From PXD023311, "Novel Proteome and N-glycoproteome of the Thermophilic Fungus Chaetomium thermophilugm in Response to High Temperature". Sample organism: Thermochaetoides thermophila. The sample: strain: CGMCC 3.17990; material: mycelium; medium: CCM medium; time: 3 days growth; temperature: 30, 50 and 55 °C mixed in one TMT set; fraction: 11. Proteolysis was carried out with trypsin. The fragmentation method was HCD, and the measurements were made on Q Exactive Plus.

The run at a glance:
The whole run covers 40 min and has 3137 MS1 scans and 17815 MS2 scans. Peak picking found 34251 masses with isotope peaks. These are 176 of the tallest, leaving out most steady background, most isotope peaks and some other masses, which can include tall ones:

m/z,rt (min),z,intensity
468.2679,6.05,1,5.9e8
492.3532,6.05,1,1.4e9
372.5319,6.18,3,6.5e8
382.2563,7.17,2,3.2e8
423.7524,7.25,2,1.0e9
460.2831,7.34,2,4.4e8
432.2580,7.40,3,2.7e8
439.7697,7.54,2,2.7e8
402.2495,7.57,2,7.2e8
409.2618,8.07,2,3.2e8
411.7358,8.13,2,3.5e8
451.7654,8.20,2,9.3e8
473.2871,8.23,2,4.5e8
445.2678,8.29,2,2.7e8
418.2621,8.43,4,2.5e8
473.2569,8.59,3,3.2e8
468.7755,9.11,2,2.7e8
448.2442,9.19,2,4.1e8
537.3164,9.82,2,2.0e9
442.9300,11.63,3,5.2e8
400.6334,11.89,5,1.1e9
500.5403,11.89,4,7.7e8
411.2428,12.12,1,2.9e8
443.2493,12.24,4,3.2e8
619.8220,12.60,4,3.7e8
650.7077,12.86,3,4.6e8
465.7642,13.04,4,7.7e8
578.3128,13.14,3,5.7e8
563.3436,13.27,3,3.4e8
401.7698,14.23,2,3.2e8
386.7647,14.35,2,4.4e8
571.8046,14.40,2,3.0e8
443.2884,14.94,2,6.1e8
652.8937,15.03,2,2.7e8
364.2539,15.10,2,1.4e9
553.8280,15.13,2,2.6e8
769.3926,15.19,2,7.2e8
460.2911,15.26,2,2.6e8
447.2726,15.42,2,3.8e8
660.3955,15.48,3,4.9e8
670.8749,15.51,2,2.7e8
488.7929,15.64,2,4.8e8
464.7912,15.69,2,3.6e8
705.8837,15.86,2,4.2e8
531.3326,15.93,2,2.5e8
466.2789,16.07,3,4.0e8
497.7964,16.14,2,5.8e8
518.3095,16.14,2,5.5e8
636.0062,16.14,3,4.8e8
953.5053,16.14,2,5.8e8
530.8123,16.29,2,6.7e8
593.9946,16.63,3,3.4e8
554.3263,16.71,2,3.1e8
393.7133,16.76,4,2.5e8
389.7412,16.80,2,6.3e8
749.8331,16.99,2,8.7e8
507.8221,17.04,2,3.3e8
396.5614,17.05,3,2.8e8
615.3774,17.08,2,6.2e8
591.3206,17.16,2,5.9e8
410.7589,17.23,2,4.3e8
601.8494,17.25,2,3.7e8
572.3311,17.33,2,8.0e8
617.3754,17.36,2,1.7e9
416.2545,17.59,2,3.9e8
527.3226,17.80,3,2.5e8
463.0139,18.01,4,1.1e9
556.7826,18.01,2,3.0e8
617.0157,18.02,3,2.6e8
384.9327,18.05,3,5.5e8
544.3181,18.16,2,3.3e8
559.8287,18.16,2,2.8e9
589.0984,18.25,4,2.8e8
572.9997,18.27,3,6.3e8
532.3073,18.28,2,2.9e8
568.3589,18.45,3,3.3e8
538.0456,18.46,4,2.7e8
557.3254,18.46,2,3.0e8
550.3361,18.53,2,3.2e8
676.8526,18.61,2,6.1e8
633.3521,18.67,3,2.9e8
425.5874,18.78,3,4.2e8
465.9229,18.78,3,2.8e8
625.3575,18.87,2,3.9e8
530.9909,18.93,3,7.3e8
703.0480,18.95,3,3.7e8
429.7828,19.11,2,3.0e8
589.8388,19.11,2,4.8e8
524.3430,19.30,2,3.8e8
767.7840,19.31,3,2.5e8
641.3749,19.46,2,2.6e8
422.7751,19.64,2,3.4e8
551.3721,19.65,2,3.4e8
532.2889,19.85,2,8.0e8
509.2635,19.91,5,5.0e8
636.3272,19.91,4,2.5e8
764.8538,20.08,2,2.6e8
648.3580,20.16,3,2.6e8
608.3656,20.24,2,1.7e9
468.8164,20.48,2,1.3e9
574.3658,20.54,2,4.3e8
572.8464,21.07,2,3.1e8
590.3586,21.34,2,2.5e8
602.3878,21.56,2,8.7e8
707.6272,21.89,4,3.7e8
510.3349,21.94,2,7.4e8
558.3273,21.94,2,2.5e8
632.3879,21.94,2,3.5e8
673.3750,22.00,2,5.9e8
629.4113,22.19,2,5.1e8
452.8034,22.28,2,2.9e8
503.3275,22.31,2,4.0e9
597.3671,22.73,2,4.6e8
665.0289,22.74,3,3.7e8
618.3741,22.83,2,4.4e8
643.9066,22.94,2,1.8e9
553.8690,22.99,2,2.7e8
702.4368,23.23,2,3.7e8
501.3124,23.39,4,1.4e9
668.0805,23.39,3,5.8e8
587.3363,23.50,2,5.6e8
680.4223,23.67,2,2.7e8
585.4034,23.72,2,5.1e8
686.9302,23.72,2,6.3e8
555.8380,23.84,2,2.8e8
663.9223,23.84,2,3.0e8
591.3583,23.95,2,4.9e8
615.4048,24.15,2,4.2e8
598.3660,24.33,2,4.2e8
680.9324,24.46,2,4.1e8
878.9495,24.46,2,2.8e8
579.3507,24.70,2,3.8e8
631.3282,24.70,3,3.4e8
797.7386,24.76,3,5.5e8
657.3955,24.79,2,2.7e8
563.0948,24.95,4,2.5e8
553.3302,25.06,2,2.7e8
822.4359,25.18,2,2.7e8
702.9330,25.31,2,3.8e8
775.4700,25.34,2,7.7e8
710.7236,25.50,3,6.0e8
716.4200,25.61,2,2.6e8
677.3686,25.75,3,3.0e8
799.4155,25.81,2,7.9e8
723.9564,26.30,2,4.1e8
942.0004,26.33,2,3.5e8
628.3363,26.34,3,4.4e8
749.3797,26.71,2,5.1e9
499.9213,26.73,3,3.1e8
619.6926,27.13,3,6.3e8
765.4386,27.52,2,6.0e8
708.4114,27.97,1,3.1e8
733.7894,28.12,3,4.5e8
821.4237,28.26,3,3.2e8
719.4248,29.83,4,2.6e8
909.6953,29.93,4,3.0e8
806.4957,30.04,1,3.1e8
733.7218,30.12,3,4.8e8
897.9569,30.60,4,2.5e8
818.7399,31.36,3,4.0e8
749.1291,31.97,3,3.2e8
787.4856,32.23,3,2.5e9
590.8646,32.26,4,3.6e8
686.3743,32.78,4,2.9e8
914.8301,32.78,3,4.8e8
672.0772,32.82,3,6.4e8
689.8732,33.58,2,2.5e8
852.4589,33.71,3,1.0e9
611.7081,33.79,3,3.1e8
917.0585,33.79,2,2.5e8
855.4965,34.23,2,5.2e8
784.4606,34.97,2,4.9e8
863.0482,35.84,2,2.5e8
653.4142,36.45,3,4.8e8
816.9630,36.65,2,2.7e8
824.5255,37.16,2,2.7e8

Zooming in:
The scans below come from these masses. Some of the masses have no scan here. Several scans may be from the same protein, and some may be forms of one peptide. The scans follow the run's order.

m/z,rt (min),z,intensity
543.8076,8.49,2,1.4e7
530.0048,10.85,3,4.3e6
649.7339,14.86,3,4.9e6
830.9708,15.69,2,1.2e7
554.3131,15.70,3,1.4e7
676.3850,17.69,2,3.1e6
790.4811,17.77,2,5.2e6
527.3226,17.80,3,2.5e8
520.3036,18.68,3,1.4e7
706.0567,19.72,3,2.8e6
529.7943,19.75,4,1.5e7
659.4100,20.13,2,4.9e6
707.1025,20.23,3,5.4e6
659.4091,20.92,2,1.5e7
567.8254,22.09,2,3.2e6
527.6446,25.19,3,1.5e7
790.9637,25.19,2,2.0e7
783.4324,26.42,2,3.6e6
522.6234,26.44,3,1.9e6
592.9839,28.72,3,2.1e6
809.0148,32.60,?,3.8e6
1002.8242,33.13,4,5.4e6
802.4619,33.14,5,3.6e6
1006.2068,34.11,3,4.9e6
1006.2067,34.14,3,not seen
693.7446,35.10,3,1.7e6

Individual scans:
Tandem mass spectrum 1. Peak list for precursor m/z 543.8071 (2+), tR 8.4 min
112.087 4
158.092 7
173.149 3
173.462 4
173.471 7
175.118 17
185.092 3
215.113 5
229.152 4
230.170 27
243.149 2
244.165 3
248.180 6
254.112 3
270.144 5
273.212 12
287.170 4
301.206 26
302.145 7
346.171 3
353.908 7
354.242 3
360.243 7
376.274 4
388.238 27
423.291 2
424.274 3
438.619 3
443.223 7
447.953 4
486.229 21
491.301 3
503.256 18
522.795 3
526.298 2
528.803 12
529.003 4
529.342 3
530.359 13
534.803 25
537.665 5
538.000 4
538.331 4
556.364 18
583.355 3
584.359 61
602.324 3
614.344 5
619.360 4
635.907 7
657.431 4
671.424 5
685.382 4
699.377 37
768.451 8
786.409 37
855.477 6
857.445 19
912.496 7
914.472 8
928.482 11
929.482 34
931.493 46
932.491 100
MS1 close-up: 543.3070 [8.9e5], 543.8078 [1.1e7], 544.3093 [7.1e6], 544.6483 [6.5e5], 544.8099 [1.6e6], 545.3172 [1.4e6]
Ions assigned: 112.087 R-NH3 immonium; 158.092 y1-NH3; 175.118 y1; 185.092 internal-SP; 215.113 y2-NH3; 230.170 cleaved tag; 273.212 a1; 301.206 b1; 302.145 y3-NH3; 360.243 a2; 388.238 b2; 486.229 y5-NH3; 503.256 y5; 534.803 precursor-H2O^2+; 556.364 a4; 584.359 b4; 602.324 y6; 699.377 y7; 786.409 y8; 855.477 b7; 912.496 b8
Possible sequences:
  (+229.16)-ASPVPSSGR (almost certain)
Source protein: Elongation factor 1-alpha (CTHT_0042620, G0SAK6, Chaetomium thermophilum)

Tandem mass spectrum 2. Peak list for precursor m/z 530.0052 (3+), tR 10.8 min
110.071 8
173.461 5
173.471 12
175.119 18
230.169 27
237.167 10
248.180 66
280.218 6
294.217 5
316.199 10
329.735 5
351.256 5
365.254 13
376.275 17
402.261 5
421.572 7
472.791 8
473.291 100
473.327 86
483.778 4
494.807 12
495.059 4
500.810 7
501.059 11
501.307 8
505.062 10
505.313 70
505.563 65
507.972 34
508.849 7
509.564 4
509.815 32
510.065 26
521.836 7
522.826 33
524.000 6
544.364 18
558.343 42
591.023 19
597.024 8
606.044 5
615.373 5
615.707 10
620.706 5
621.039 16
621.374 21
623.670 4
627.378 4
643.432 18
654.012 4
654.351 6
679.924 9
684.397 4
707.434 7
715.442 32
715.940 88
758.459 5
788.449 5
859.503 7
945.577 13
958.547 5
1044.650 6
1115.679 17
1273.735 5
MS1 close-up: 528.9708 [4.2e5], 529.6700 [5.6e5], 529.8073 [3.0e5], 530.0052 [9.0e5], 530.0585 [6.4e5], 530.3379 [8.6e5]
Ions assigned: 230.169 cleaved tag; 237.167 y2^2+; 294.217 b1^2+; 329.735 b2^2+; 365.254 b3^2+; 376.275 y1; 473.291 b5^2+; 473.327 y2; 522.826 b6^2+; 524.000 precursor-H2O^3+; 544.364 y3; 558.343 b7^2+; 643.432 y4; 758.459 y5; 859.503 y6; 945.577 b5; 1044.650 b6; 1115.679 b7
Possible sequences:
  (+229.16)-K(+229.16)AATDVAPK(+229.16) (almost certain)
Source protein: Putative chaperone binding protein (CTHT_0043630, G0S8W2, Chaetomium thermophilum)

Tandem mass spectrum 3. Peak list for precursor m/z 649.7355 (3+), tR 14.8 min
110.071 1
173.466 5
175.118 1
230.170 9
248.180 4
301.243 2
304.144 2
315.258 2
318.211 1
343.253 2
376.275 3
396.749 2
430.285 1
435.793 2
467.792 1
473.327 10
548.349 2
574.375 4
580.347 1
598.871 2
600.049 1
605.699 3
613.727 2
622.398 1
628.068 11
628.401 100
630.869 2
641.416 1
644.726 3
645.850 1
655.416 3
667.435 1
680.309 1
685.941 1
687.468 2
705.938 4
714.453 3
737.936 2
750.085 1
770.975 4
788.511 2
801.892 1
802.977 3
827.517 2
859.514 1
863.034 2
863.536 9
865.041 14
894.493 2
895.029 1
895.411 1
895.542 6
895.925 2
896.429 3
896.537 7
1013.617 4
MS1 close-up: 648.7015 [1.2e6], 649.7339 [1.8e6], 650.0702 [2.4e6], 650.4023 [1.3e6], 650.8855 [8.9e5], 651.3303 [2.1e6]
Ions assigned: 230.170 cleaved tag; 315.258 a1; 343.253 b1; 376.275 y1; 430.285 b2; 467.792 b4^2+; 473.327 y2; 574.375 y3; 580.347 b6^2+; 628.401 precursor-CH4SO^3+; 630.869 b7^2+; 685.941 y8^2+; 737.936 b9^2+; 770.975 y10-CH4SO^2+; 788.511 y5; 802.977 y10^2+; 1013.617 y7
Possible sequences:
  (+229.16)-ISM(+15.99)K(+229.16)PQTITPK(+229.16) (almost certain)
Source protein: Translation initiation factor RLI1 (RLI1, G0SEV9, Chaetomium thermophilum)

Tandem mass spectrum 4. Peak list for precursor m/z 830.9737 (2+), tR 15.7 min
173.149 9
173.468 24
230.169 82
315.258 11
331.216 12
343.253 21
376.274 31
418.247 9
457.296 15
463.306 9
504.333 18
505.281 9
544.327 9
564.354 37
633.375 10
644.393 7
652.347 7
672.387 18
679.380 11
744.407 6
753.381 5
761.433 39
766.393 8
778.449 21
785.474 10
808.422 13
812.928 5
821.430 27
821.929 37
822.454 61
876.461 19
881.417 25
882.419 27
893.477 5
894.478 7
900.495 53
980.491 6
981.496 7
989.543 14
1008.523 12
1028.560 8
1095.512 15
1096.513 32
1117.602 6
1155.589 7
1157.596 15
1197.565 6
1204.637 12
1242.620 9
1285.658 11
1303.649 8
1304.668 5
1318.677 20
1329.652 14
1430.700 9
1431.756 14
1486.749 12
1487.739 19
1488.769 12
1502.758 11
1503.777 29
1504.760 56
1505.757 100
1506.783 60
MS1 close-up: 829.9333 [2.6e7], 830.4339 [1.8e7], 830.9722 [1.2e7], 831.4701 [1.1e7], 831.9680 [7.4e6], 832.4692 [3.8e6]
Ions assigned: 230.169 cleaved tag; 315.258 a1; 343.253 b1; 376.274 y1; 457.296 b2; 504.333 y2; 544.327 b3; 633.375 y3; 644.393 a4; 672.387 b4; 744.407 y4-NH3; 761.433 y4; 785.474 b5; 822.454 precursor-NH3^2+; 876.461 y5; 900.495 b6; 989.543 y6; 1028.560 b7; 1117.602 y7; 1157.596 b8; 1204.637 y8; 1285.658 b9; 1318.677 y9
Possible sequences:
  (+229.16)-LNSQLDQEQK(+229.16) (highly likely)
Source protein: Translation initiation factor RLI1 (RLI1, G0SEV9, Chaetomium thermophilum)

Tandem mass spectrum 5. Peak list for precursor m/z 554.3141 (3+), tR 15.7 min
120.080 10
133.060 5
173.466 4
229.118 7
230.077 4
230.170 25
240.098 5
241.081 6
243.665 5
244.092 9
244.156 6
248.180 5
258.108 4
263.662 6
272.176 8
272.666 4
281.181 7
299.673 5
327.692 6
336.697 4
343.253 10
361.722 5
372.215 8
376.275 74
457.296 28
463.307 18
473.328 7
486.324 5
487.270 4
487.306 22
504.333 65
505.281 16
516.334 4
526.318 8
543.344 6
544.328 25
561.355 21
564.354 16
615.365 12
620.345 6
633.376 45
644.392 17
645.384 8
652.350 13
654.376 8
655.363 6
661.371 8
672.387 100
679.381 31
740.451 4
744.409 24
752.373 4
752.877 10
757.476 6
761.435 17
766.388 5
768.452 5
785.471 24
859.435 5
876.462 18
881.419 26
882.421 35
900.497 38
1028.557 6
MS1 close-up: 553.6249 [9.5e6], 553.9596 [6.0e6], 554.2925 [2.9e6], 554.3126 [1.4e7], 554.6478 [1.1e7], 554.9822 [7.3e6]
Same neutral mass as scan 4, at another charge and at about the same time. The peaks in common include that scan's b5, b6, b7, y1, y2, y3, y4 and y5.
Ions assigned: 229.118 internal-LD; 230.170 cleaved tag; 240.098 internal-QE-H2O; 244.092 internal-DQ; 244.156 y2-NH3^2+; 258.108 internal-QE; 343.253 b1; 372.215 y4-H2O^2+; 376.275 y1; 457.296 b2; 486.324 y2-H2O; 487.306 y2-NH3; 504.333 y2; 516.334 a3; 526.318 b3-H2O; 544.328 b3; 615.365 y3-H2O; 633.376 y3; 644.392 a4; 654.376 b4-H2O; 655.363 b4-NH3; 672.387 b4; 744.409 y4-NH3; 757.476 a5; 761.435 y4; 785.471 b5; 859.435 y5-NH3; 876.462 y5; 900.497 b6; 1028.557 b7
Possible sequences:
  (+229.16)-LNSQLDQEQK(+229.16) (almost certain)
Source protein: Translation initiation factor RLI1 (RLI1, G0SEV9, Chaetomium thermophilum)

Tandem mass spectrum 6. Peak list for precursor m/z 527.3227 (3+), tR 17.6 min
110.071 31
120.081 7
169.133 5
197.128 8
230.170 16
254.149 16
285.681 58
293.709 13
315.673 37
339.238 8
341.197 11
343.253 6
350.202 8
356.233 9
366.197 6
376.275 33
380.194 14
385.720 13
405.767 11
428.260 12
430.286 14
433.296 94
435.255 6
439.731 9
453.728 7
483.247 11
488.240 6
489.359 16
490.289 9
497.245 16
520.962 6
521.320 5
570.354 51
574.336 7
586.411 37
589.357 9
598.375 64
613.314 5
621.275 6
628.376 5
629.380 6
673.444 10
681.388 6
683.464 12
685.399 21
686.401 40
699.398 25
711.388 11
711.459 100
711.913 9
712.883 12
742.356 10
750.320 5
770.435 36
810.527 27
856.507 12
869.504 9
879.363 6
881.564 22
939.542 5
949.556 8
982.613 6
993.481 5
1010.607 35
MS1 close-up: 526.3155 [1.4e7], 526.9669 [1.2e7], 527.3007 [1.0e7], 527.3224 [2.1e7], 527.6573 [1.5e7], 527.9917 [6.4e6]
Ions assigned: 110.071 H immonium; 230.170 cleaved tag; 285.681 y3^2+; 341.197 y4-H2O^2+; 343.253 b1; 350.202 y4^2+; 376.275 y1; 385.720 y5^2+; 430.286 b2; 433.296 y2; 435.255 y6^2+; 521.320 precursor-H2O^3+; 570.354 y3; 574.336 b9^2+; 598.375 b4; 681.388 y4-H2O; 683.464 a5; 699.398 y4; 711.459 b5; 770.435 y5; 810.527 b6; 869.504 y6; 881.564 b7; 982.613 a8; 1010.607 b8
Possible sequences:
  (+229.16)-LSPALVAEHGK(+229.16) (almost certain)
Source protein: Putative chaperone binding protein (CTHT_0043630, G0S8W2, Chaetomium thermophilum)
Likely co-fragmented peptide: (+229.16)-REDEFSPLK(+229.16), 3+, precursor 526.97. Ions: 489.359 y2; 586.411 y3; 673.444 y4; 949.556 y6; 993.481 b6

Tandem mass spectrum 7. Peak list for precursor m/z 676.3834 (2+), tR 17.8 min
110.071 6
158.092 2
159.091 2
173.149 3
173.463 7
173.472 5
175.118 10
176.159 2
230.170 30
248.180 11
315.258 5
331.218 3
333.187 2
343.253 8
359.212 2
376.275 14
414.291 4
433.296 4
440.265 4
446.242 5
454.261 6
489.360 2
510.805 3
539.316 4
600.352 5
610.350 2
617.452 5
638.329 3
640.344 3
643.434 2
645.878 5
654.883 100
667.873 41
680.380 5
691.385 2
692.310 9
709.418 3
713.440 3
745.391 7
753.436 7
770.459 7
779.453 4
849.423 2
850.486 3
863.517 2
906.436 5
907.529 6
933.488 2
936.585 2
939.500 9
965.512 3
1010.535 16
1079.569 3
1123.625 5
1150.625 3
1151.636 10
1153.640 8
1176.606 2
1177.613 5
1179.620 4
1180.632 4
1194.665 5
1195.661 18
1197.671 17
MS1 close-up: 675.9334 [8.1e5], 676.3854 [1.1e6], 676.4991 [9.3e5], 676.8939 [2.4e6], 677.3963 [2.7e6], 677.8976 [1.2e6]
Ions assigned: none made
Possible sequences: unidentified

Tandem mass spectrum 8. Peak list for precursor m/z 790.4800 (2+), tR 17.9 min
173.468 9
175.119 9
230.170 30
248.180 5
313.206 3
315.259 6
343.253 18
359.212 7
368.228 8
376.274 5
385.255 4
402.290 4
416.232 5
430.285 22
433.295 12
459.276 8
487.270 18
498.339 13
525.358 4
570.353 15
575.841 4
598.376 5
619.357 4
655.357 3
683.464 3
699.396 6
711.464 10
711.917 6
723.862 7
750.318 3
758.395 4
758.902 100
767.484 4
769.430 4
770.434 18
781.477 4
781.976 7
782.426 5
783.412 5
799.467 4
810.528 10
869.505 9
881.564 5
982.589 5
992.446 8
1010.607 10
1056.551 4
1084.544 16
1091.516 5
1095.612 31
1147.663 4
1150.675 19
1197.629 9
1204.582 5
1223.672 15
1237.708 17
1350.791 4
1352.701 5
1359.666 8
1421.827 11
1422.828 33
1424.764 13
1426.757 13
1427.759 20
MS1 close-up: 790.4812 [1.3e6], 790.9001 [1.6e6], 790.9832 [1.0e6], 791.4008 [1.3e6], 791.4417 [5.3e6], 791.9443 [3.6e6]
The same neutral mass as scan 6, in a different charge state and at about the same time. Recurring here: that scan's b7, b8, y1, y2, y3, y4, y5 and y6.
Ions assigned: 230.170 cleaved tag; 315.259 a1; 343.253 b1; 376.274 y1; 402.290 a2; 430.285 b2; 433.295 y2; 570.353 y3; 575.841 y9^2+; 598.376 b4; 619.357 y10^2+; 683.464 a5; 699.396 y4; 711.464 b5; 770.434 y5; 781.477 precursor-H2O^2+; 781.976 precursor-H2O^2+ 13C; 810.528 b6; 869.505 y6; 881.564 b7; 982.589 y7; 1010.607 b8; 1147.663 b9; 1150.675 y9; 1237.708 y10
Possible sequences:
  (+229.16)-LSPALVAEHGK(+229.16) (almost certain)
Source protein: Putative chaperone binding protein (CTHT_0043630, G0S8W2, Chaetomium thermophilum)

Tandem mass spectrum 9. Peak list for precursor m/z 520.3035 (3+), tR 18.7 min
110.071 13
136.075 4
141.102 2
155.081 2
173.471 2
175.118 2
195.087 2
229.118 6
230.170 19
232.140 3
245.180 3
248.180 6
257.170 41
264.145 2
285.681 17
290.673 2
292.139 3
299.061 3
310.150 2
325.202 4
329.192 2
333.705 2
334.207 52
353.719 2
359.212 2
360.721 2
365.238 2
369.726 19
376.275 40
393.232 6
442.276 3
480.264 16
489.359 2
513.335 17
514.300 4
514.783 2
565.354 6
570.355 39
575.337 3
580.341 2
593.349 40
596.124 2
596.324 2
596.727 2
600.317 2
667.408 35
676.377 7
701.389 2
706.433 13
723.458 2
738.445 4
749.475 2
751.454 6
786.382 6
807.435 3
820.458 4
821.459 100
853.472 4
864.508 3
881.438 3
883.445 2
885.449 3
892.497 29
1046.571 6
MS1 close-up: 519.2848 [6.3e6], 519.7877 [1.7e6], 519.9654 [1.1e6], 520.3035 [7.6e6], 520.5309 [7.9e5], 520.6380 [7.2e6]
Ions assigned: 110.071 H immonium; 136.075 Y immonium; 155.081 internal-PG; 195.087 internal-GH; 229.118 internal-LD; 230.170 cleaved tag; 257.170 y2^2+; 285.681 y3^2+; 292.139 internal-PGH; 334.207 y4^2+; 365.238 a1; 369.726 y5^2+; 376.275 y1; 393.232 b1; 480.264 b2; 513.335 y2; 514.300 precursor-H2O^3+; 565.354 a3; 570.355 y3; 575.337 b3-H2O; 593.349 b3; 667.408 y4; 706.433 b4; 738.445 y5; 821.459 b5; 853.472 y6; 892.497 b6; 1046.571 b8
Possible sequences:
  (+229.16)-YSILDAPGHK(+229.16) (almost certain)
Source protein: Elongation factor 1-alpha (CTHT_0042620, G0SAK6, Chaetomium thermophilum)
Likely co-fragmented peptide: (+229.16)-EPSGEGVYALGPR, 3+, precursor 520.95. Ions: 175.118 y1; 329.192 y3; 442.276 y4; 600.317 b4; 676.377 y6; 786.382 b6; 885.449 b7

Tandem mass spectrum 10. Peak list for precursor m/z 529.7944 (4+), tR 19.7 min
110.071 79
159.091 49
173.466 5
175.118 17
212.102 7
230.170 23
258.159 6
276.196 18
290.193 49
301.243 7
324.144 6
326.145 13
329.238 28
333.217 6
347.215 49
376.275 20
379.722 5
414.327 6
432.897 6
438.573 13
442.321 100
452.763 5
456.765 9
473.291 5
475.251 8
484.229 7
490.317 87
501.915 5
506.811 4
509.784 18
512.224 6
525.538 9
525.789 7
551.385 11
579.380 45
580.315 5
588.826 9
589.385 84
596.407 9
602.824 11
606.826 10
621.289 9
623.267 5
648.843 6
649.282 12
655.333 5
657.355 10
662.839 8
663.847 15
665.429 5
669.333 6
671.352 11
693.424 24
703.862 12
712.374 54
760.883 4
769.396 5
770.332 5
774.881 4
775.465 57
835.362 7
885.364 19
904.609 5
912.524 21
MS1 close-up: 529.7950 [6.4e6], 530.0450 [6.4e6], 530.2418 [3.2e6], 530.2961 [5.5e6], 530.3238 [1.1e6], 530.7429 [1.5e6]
Ions assigned: 110.071 H immonium; 159.091 W immonium; 212.102 internal-NP; 230.170 cleaved tag; 290.193 b3^2+; 301.243 a1; 324.144 internal-WH; 326.145 internal-NPN; 329.238 b1; 347.215 b4^2+; 376.275 y1; 379.722 y4-NH3^2+; 414.327 a2; 442.321 b2; 452.763 b6^2+; 456.765 y5^2+; 473.291 y2-NH3; 475.251 y9^3+; 490.317 y2; 509.784 b7^2+; 512.224 internal-PNNW; 525.538 precursor-NH3^4+; 525.789 precursor-NH3^4+ 13C; 551.385 a3; 579.380 b3; 589.385 y3; 602.824 b8^2+; 606.826 y7^2+; 649.282 internal-PNNWH; 655.333 y8-NH3^2+; 662.839 b9-NH3^2+; 663.847 y8^2+; 665.429 a4; 671.352 b9^2+; 693.424 b4; 703.862 y9-NH3^2+; 712.374 y9^2+; 760.883 y10-NH3^2+; 769.396 y10^2+; 775.465 y4; 835.362 internal-PNNWHW; 912.524 y5
Possible sequences:
  (+229.16)-VLHNPNNWHWVNK(+229.16) (almost certain)
Source protein: Putative chaperone binding protein (CTHT_0043630, G0S8W2, Chaetomium thermophilum)

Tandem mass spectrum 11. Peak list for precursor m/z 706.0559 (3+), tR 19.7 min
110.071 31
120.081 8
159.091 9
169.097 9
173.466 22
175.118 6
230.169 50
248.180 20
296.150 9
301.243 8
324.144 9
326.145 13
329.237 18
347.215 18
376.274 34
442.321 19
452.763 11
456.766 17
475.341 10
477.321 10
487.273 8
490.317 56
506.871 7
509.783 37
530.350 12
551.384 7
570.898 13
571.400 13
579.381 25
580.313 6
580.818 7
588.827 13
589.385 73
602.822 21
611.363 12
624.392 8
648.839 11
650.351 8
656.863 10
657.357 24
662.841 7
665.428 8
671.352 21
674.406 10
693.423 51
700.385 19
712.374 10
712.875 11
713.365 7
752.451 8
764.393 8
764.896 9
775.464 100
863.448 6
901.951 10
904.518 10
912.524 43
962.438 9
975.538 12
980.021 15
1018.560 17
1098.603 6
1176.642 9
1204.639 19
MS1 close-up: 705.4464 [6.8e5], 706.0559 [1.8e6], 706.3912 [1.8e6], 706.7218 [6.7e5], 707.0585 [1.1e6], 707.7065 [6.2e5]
The same neutral mass as scan 10, in a different charge state and at about the same time. The peaks in common include that scan's b9^2+, y1, y2, y3, y4, y5, y5^2+ and y9^2+.
Ions assigned: 110.071 H immonium; 159.091 W immonium; 230.169 cleaved tag; 296.150 internal-WH-CO; 301.243 a1; 324.144 internal-WH; 326.145 internal-NPN; 329.237 b1; 347.215 b4^2+; 376.274 y1; 442.321 b2; 452.763 b6^2+; 456.766 y5^2+; 490.317 y2; 509.783 b7^2+; 551.384 a3; 579.381 b3; 589.385 y3; 602.822 b8^2+; 662.841 b9-NH3^2+; 665.428 a4; 671.352 b9^2+; 693.423 b4; 700.385 precursor-NH3^3+; 712.374 y9^2+; 712.875 y9^2+ 13C; 764.393 b10^2+; 764.896 b10^2+ 13C; 775.464 y4; 904.518 b6; 912.524 y5; 1018.560 b7; 1098.603 y6; 1176.642 a8; 1204.639 b8
Possible sequences:
  (+229.16)-VLHNPNNWHWVNK(+229.16) (almost certain)
Source protein: Putative chaperone binding protein (CTHT_0043630, G0S8W2, Chaetomium thermophilum)

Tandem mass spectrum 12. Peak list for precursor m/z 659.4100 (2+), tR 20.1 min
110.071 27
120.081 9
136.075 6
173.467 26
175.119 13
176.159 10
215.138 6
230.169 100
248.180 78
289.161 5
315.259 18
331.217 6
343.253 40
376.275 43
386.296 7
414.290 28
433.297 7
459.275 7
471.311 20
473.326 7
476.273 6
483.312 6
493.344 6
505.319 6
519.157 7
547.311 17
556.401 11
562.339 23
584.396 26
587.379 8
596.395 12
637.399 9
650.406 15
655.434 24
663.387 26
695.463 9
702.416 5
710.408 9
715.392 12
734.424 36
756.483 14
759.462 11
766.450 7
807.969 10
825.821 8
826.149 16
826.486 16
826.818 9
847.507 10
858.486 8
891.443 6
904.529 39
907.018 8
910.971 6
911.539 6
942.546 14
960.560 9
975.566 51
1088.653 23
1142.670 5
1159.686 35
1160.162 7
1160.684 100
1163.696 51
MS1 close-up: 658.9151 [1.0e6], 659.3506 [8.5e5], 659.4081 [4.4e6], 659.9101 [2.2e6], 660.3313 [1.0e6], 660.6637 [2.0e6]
Ions assigned: 230.169 cleaved tag; 315.259 a1; 343.253 b1; 376.275 y1; 386.296 a2; 414.290 b2; 471.311 b3; 505.319 y2; 556.401 a4; 562.339 y3; 584.396 b4; 650.406 precursor-H2O^2+; 655.434 b5; 663.387 y4; 734.424 y5; 756.483 b6; 847.507 y6; 904.529 y7; 942.546 b8; 975.566 y8
Possible sequences:
  (+229.16)-LAGLATGEK(+229.16) (almost certain)
Source protein: Uncharacterized protein (CTHT_0007400, G0RYP3, Chaetomium thermophilum)

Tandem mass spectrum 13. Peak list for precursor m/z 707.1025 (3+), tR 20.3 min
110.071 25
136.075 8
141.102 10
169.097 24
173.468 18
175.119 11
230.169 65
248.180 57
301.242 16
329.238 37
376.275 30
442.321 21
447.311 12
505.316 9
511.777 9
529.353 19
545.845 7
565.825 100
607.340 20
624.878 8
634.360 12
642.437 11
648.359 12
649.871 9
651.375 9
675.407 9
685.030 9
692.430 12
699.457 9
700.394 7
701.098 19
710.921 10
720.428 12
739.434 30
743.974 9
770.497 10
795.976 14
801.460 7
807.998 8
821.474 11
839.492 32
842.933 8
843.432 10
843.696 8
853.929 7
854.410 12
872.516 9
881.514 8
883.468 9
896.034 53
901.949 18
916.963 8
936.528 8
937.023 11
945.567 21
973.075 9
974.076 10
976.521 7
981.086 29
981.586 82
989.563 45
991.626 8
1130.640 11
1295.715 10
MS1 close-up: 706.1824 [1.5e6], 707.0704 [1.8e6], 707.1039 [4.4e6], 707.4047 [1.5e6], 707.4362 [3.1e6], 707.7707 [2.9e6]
Ions assigned: 230.169 cleaved tag; 301.242 a1; 329.238 b1; 376.275 y1; 442.321 b2; 505.316 y2; 529.353 b3; 545.845 y5^2+; 624.878 y7^2+; 634.360 y3; 642.437 b4; 675.407 y8^2+; 699.457 b5; 701.098 precursor-H2O^3+; 710.921 y9^2+; 739.434 y10^2+; 770.497 b6; 795.976 y11^2+; 807.998 b12^2+; 839.492 y12^2+; 872.516 b13^2+; 896.034 y13^2+; 991.626 y4
Possible sequences:
  (+229.16)-VLSIGATGTVK(+229.16)EEK(+229.16) (almost certain)
Source protein: Elongation factor 1-alpha (CTHT_0042620, G0SAK6, Chaetomium thermophilum)

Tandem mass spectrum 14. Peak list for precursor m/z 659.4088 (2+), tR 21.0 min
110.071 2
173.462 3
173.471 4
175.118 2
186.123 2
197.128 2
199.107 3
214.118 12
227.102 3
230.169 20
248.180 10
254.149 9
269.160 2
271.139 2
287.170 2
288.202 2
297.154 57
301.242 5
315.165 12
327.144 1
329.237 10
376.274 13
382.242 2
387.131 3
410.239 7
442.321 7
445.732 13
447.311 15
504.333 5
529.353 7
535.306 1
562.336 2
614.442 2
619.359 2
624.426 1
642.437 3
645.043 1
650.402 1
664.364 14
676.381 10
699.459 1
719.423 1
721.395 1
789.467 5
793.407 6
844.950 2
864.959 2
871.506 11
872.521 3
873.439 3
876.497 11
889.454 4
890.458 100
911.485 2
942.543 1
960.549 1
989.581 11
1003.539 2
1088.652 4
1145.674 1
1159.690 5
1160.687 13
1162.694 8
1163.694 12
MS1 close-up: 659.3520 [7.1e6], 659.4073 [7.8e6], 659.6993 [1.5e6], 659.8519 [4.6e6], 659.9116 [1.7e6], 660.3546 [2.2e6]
Ions assigned: 230.169 cleaved tag; 301.242 a1; 315.165 internal-SIGG; 329.237 b1; 376.274 y1; 442.321 b2; 447.311 y2; 529.353 b3; 562.336 y3; 614.442 a4; 619.359 y4; 624.426 b4-H2O; 642.437 b4; 650.402 precursor-H2O^2+; 676.381 y5; 699.459 b5; 789.467 y6; 871.506 b7; 876.497 y7; 942.543 b8; 989.581 y8
Possible sequences:
  (+229.16)-VLSIGGDAK(+229.16) (almost certain)
Source protein: Elongation factor 1-alpha (CTHT_0042620, G0SAK6, Chaetomium thermophilum)

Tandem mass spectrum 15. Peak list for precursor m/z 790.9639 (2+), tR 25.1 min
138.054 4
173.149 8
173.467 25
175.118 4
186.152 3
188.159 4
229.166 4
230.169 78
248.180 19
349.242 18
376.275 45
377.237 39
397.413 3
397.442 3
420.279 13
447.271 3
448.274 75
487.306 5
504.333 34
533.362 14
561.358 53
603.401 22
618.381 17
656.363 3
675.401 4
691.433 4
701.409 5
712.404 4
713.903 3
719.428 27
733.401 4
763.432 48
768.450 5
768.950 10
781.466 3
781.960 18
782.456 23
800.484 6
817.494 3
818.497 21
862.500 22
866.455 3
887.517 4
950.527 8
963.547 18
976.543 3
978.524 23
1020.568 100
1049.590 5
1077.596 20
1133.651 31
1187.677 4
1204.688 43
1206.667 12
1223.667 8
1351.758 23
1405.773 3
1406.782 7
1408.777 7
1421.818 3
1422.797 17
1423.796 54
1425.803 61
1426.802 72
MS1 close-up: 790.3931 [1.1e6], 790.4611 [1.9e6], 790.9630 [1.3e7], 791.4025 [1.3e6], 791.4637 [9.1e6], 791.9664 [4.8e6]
Ions assigned: 230.169 cleaved tag; 349.242 a1; 376.275 y1; 377.237 b1; 420.279 a2; 448.274 b2; 487.306 y2-NH3; 504.333 y2; 533.362 a3; 561.358 b3; 603.401 y3; 618.381 b4; 691.433 a5; 719.428 b5; 763.432 y4; 781.960 precursor-H2O^2+; 782.456 precursor-NH3^2+; 800.484 b6-H2O; 818.497 b6; 862.500 y5; 950.527 a7; 963.547 y6; 978.524 b7; 1020.568 y7; 1077.596 b8; 1133.651 y8; 1204.688 y9
Possible sequences:
  (+229.16)-FAIGTVC(+57.02)VQK(+229.16) (almost certain)
Source protein: Translation initiation factor RLI1 (RLI1, G0SEV9, Chaetomium thermophilum)

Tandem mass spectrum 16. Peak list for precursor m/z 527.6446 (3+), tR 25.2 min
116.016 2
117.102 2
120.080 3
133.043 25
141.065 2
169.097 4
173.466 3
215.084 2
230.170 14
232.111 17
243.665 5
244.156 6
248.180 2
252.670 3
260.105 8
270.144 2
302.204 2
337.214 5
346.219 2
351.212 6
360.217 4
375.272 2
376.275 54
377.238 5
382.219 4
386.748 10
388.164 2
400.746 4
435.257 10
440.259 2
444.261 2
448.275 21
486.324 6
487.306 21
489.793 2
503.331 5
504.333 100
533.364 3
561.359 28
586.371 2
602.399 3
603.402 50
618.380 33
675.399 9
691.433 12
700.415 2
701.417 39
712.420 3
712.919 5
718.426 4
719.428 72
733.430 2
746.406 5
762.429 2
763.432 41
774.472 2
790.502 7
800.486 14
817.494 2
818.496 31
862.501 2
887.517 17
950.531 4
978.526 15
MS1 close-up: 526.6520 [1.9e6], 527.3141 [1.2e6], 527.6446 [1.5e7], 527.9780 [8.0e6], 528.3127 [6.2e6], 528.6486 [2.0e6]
The same neutral mass as scan 15, in a different charge state and at about the same time. Recurring here: that scan's b5, b6, b7, y1, y2, y3, y4 and y5.
Ions assigned: 120.080 F immonium; 133.043 C(cam) immonium; 230.170 cleaved tag; 232.111 internal-VC(+57.02)-CO; 244.156 y2-NH3^2+; 252.670 y2^2+; 260.105 internal-VC(+57.02); 302.204 y3^2+; 376.275 y1; 377.238 b1; 382.219 y4^2+; 388.164 internal-C(+57.02)VQ; 448.275 b2; 486.324 y2-H2O; 487.306 y2-NH3; 504.333 y2; 533.364 a3; 561.359 b3; 586.371 y3-NH3; 603.402 y3; 618.380 b4; 691.433 a5; 701.417 b5-H2O; 719.428 b5; 746.406 y4-NH3; 763.432 y4; 790.502 a6; 800.486 b6-H2O; 818.496 b6; 862.501 y5; 950.531 a7; 978.526 b7
Possible sequences:
  (+229.16)-FAIGTVC(+57.02)VQK(+229.16) (almost certain)
Source protein: Translation initiation factor RLI1 (RLI1, G0SEV9, Chaetomium thermophilum)

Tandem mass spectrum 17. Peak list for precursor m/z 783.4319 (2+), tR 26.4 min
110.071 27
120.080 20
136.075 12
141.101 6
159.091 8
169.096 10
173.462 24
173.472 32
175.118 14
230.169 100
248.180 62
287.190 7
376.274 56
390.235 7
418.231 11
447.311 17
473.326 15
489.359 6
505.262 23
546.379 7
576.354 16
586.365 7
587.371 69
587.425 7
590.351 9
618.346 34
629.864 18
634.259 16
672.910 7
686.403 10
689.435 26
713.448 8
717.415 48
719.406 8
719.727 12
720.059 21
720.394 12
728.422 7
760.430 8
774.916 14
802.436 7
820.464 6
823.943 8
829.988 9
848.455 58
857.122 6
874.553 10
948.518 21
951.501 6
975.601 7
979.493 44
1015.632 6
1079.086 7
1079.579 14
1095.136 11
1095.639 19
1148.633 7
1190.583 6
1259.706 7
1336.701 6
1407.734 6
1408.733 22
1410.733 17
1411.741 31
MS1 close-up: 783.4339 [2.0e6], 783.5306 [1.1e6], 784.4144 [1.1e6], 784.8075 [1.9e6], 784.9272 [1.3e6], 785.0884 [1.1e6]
Ions assigned: 230.169 cleaved tag; 287.190 b1; 376.274 y1; 390.235 a2; 418.231 b2; 505.262 b3; 587.371 y3; 590.351 a4; 618.346 b4; 717.415 b5; 774.916 precursor-NH3^2+; 820.464 a6; 848.455 b6; 948.518 y6; 951.501 a7; 979.493 b7; 1148.633 y8; 1190.583 b9
Possible sequences:
  (+229.16)-GMSLVMMPNK(+229.16) (almost certain)
Source protein: Elongation factor 1-alpha (CTHT_0042620, G0SAK6, Chaetomium thermophilum)

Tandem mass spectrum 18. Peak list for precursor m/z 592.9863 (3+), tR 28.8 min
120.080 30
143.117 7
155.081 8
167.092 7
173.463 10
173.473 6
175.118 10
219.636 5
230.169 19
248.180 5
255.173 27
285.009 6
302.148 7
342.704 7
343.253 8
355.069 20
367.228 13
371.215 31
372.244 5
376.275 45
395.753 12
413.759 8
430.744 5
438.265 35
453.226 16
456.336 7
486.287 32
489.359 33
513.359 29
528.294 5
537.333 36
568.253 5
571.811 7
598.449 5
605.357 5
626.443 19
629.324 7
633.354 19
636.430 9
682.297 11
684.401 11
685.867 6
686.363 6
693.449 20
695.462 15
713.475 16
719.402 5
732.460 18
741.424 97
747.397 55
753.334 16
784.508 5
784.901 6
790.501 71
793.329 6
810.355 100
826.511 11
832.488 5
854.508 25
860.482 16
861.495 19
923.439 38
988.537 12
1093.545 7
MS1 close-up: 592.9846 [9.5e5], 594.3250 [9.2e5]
Ions assigned: 120.080 F immonium; 175.118 y1; 219.636 b2^2+; 230.169 cleaved tag; 342.704 b4^2+; 367.228 b1; 371.215 b5^2+; 438.265 b2; 453.226 y3; 537.333 b3; 568.253 y4; 682.297 y5; 684.401 b4; 741.424 b5; 753.334 y6; 793.329 y7-NH3; 810.355 y7; 826.511 a6; 854.508 b6; 923.439 y8; 1093.545 y10
Possible sequences:
  (+229.16)-HAVFGILGANDMFR (almost certain)
Source protein: Uncharacterized protein (CTHT_0005230, G0RY33, Chaetomium thermophilum)

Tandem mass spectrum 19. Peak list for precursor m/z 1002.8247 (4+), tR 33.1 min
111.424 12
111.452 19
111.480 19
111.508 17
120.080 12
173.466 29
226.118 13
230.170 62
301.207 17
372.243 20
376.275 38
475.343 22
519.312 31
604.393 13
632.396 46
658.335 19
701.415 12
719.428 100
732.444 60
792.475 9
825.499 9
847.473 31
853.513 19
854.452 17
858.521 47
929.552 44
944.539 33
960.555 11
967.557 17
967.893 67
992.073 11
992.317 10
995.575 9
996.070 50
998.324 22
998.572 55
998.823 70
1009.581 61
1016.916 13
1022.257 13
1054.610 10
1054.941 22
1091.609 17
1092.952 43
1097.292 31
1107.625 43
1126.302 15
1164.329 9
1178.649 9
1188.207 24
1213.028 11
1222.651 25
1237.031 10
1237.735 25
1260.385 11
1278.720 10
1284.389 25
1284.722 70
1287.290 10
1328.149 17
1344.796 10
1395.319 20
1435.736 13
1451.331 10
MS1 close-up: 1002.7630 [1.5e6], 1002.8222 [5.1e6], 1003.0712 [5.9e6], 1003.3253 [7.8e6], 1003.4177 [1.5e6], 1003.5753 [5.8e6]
Ions assigned: 120.080 F immonium; 226.118 internal-PQ; 230.170 cleaved tag; 301.207 b1; 372.243 b2; 376.275 y1; 475.343 y2; 519.312 b3; 632.396 b4; 701.415 b5-H2O; 719.428 b5; 732.444 y4; 792.475 y14^3+; 825.499 y15^3+; 847.473 y5; 853.513 b17^3+; 858.521 y16^3+; 929.552 b19^3+; 944.539 b7; 960.555 y6; 967.893 b20^3+; 996.070 b14^2+; 998.324 precursor-H2O^4+; 998.572 precursor-NH3^4+; 998.823 precursor-NH3^4+ 13C; 1009.581 y13^2+; 1016.916 b21^3+; 1022.257 y20^3+; 1054.610 b22^3+; 1054.941 b22^3+ 13C; 1091.609 b8; 1092.952 b23^3+; 1097.292 y22^3+; 1107.625 y7; 1126.302 y23^3+; 1178.649 b25^3+; 1188.207 y14^2+; 1213.028 y25^3+; 1222.651 y8; 1237.735 y15^2+; 1344.796 y17^2+; 1395.319 y18^2+; 1435.736 b11; 1451.331 b20^2+
Possible sequences:
  (+229.16)-AAFLSPQFQTDVVK(+229.16)PLK(+229.16)LDDFIDQEVK(+229.16) (almost certain)
Source protein: Translation initiation factor RLI1 (RLI1, G0SEV9, Chaetomium thermophilum)

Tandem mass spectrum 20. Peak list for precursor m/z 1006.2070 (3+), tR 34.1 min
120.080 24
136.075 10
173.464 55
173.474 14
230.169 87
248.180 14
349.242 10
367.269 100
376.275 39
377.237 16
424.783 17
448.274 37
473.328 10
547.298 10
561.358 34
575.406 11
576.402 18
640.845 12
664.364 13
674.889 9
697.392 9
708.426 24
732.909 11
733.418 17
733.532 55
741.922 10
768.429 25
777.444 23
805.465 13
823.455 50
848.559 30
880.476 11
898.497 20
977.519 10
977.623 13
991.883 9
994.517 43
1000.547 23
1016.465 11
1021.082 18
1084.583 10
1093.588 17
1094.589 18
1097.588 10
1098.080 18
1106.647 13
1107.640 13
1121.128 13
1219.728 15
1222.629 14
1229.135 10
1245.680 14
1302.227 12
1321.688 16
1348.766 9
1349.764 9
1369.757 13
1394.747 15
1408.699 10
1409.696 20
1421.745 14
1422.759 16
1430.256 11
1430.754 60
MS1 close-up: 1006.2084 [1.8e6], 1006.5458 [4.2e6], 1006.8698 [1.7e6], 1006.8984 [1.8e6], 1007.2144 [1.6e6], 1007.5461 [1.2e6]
Ions assigned: 120.080 F immonium; 230.169 cleaved tag; 349.242 a1; 367.269 y2^2+; 376.275 y1; 377.237 b1; 424.783 y3^2+; 448.274 b2; 561.358 b3; 674.889 y7^2+; 708.426 b4; 733.532 y2; 823.455 b5; 848.559 y3; 880.476 b6; 994.517 b7; 1093.588 b8; 1094.589 b8 13C; 1097.588 y15^2+; 1098.080 y15^2+ 13C; 1106.647 y5; 1219.728 y6; 1222.629 b9; 1348.766 y7; 1349.764 y7 13C; 1408.699 b11
Possible sequences:
  (+229.16)-FALFDGNVEGEFLELEEN(+0.98)K(+229.16)K(+229.16) (almost certain)
Source protein: Putative chaperone binding protein (CTHT_0043630, G0S8W2, Chaetomium thermophilum)

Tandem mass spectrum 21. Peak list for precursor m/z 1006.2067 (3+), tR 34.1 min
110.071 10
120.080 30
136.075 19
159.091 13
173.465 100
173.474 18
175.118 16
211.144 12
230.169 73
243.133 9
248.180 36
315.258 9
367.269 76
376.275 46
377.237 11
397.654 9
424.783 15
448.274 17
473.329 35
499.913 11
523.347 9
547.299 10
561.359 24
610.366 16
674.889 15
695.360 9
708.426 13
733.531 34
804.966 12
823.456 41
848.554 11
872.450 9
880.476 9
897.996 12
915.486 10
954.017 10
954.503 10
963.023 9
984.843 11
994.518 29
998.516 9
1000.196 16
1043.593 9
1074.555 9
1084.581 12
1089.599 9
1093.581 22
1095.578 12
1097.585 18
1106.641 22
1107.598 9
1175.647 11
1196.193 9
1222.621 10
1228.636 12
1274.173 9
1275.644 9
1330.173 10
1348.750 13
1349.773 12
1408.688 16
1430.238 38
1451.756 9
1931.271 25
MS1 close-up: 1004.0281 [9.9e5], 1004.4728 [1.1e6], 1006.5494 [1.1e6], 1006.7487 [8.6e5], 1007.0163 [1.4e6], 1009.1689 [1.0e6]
The same precursor as scan 20 and at about the same time. Recurring here: scan 20's y1, y2, y2^2+, y3, y3^2+, y5, y7^2+ and y15^2+.
Ions assigned: 120.080 F immonium; 230.169 cleaved tag; 243.133 internal-LE; 367.269 y2^2+; 376.275 y1; 377.237 b1; 424.783 y3^2+; 448.274 b2; 561.359 b3; 610.366 y6^2+; 674.889 y7^2+; 708.426 b4; 733.531 y2; 804.966 y9^2+; 823.456 b5; 848.554 y3; 880.476 b6; 897.996 y11^2+; 994.518 b7; 1000.196 precursor-H2O^3+; 1093.581 b8; 1097.585 y15^2+; 1106.641 y5; 1222.621 b9; 1228.636 y17^2+; 1408.688 b11
Possible sequences:
  (+229.16)-FALFDGNVEGEFLELEEN(+0.98)K(+229.16)K(+229.16) (almost certain)
Source protein: Putative chaperone binding protein (CTHT_0043630, G0S8W2, Chaetomium thermophilum)

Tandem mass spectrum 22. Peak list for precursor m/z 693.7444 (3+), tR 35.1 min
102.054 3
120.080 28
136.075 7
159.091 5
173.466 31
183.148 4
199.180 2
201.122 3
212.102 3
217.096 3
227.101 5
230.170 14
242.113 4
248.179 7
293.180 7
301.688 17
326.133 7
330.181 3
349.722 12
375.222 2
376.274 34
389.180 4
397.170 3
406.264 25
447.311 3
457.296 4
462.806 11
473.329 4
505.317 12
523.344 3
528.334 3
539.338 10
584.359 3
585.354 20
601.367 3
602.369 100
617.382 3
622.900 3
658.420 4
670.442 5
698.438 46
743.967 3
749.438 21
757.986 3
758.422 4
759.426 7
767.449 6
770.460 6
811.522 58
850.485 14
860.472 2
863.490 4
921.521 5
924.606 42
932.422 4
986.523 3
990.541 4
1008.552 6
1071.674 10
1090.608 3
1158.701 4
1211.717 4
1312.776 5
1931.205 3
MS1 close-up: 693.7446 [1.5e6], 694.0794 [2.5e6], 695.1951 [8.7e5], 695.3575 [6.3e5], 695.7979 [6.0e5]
Ions assigned: 102.054 E immonium; 120.080 F immonium; 227.101 internal-PE; 230.170 cleaved tag; 301.688 y3^2+; 375.222 y4^2+; 376.274 y1; 457.296 b2; 505.317 y2; 584.359 y3-H2O; 585.354 b3; 602.369 y3; 670.442 a4; 698.438 b4; 749.438 y4; 811.522 b5; 850.485 y5; 921.521 y6; 924.606 b6; 990.541 y7-H2O; 1008.552 y7; 1071.674 b7; 1158.701 b8; 1312.776 b10-H2O
Possible sequences:
  (+229.16)-NIQILLFSATFPEK(+229.16) (almost certain)
Source protein: RNA helicase (CTHT_0052410, G0SDN5, Chaetomium thermophilum)

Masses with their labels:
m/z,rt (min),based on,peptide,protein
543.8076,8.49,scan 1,(+229.16)-ASPVPSSGR,Elongation factor 1-alpha (G0SAK6)
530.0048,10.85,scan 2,(+229.16)-K(+229.16)AATDVAPK(+229.16),Putative chaperone binding protein (G0S8W2)
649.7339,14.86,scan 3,(+229.16)-ISM(+15.99)K(+229.16)PQTITPK(+229.16),RLI1
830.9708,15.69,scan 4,(+229.16)-LNSQLDQEQK(+229.16),RLI1
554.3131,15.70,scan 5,(+229.16)-LNSQLDQEQK(+229.16),RLI1
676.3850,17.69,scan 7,no label,-
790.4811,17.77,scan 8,(+229.16)-LSPALVAEHGK(+229.16),Putative chaperone binding protein (G0S8W2)
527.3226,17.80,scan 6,(+229.16)-LSPALVAEHGK(+229.16),Putative chaperone binding protein (G0S8W2)
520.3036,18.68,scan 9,(+229.16)-YSILDAPGHK(+229.16),Elongation factor 1-alpha (G0SAK6)
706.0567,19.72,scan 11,(+229.16)-VLHNPNNWHWVNK(+229.16),Putative chaperone binding protein (G0S8W2)
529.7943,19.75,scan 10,(+229.16)-VLHNPNNWHWVNK(+229.16),Putative chaperone binding protein (G0S8W2)
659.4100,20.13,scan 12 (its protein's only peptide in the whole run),(+229.16)-LAGLATGEK(+229.16),Uncharacterized protein (G0RYP3) (rests on one peptide)
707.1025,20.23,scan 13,(+229.16)-VLSIGATGTVK(+229.16)EEK(+229.16),Elongation factor 1-alpha (G0SAK6)
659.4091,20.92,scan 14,(+229.16)-VLSIGGDAK(+229.16),Elongation factor 1-alpha (G0SAK6)
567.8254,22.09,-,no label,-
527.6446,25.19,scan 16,(+229.16)-FAIGTVC(+57.02)VQK(+229.16),RLI1
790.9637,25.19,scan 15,(+229.16)-FAIGTVC(+57.02)VQK(+229.16),RLI1
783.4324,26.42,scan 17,(+229.16)-GMSLVMMPNK(+229.16),Elongation factor 1-alpha (G0SAK6)
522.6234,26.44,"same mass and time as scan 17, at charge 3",(+229.16)-GMSLVMMPNK(+229.16),Elongation factor 1-alpha (G0SAK6)
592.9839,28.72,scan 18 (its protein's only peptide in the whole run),(+229.16)-HAVFGILGANDMFR,Uncharacterized protein (G0RY33) (rests on one peptide)
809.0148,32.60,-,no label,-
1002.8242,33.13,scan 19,(+229.16)-AAFLSPQFQTDVVK(+229.16)PLK(+229.16)LDDFIDQEVK(+229.16),RLI1
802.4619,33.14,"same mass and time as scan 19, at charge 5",(+229.16)-AAFLSPQFQTDVVK(+229.16)PLK(+229.16)LDDFIDQEVK(+229.16),RLI1
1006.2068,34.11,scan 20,(+229.16)-FALFDGNVEGEFLELEEN(+0.98)K(+229.16)K(+229.16),Putative chaperone binding protein (G0S8W2)
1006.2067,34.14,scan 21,(+229.16)-FALFDGNVEGEFLELEEN(+0.98)K(+229.16)K(+229.16),Putative chaperone binding protein (G0S8W2)
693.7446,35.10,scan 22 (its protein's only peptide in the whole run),(+229.16)-NIQILLFSATFPEK(+229.16),RNA helicase (G0SDN5) (rests on one peptide)

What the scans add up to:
- Scans 1, 9, 13, 14 and 17: 5 peptides of Elongation factor 1-alpha (CTHT_0042620, G0SAK6, Chaetomium thermophilum). These scans cover residues 154-162, 168-181, 240-248, 369-378 and 546-555 of its 718 residues.
- Scans 2, 6, 8, 10, 11, 20 and 21: 4 peptides of Putative chaperone binding protein (CTHT_0043630, G0S8W2, Chaetomium thermophilum). These scans cover residues 2-14, 136-146, 175-183 and 242-261 of its 654 residues.
- Scans 3, 4, 5, 15, 16 and 19: 4 peptides of Translation initiation factor RLI1 (RLI1, G0SEV9, Chaetomium thermophilum). These scans cover residues 228-237, 412-422, 437-463 and 583-592 of its 611 residues.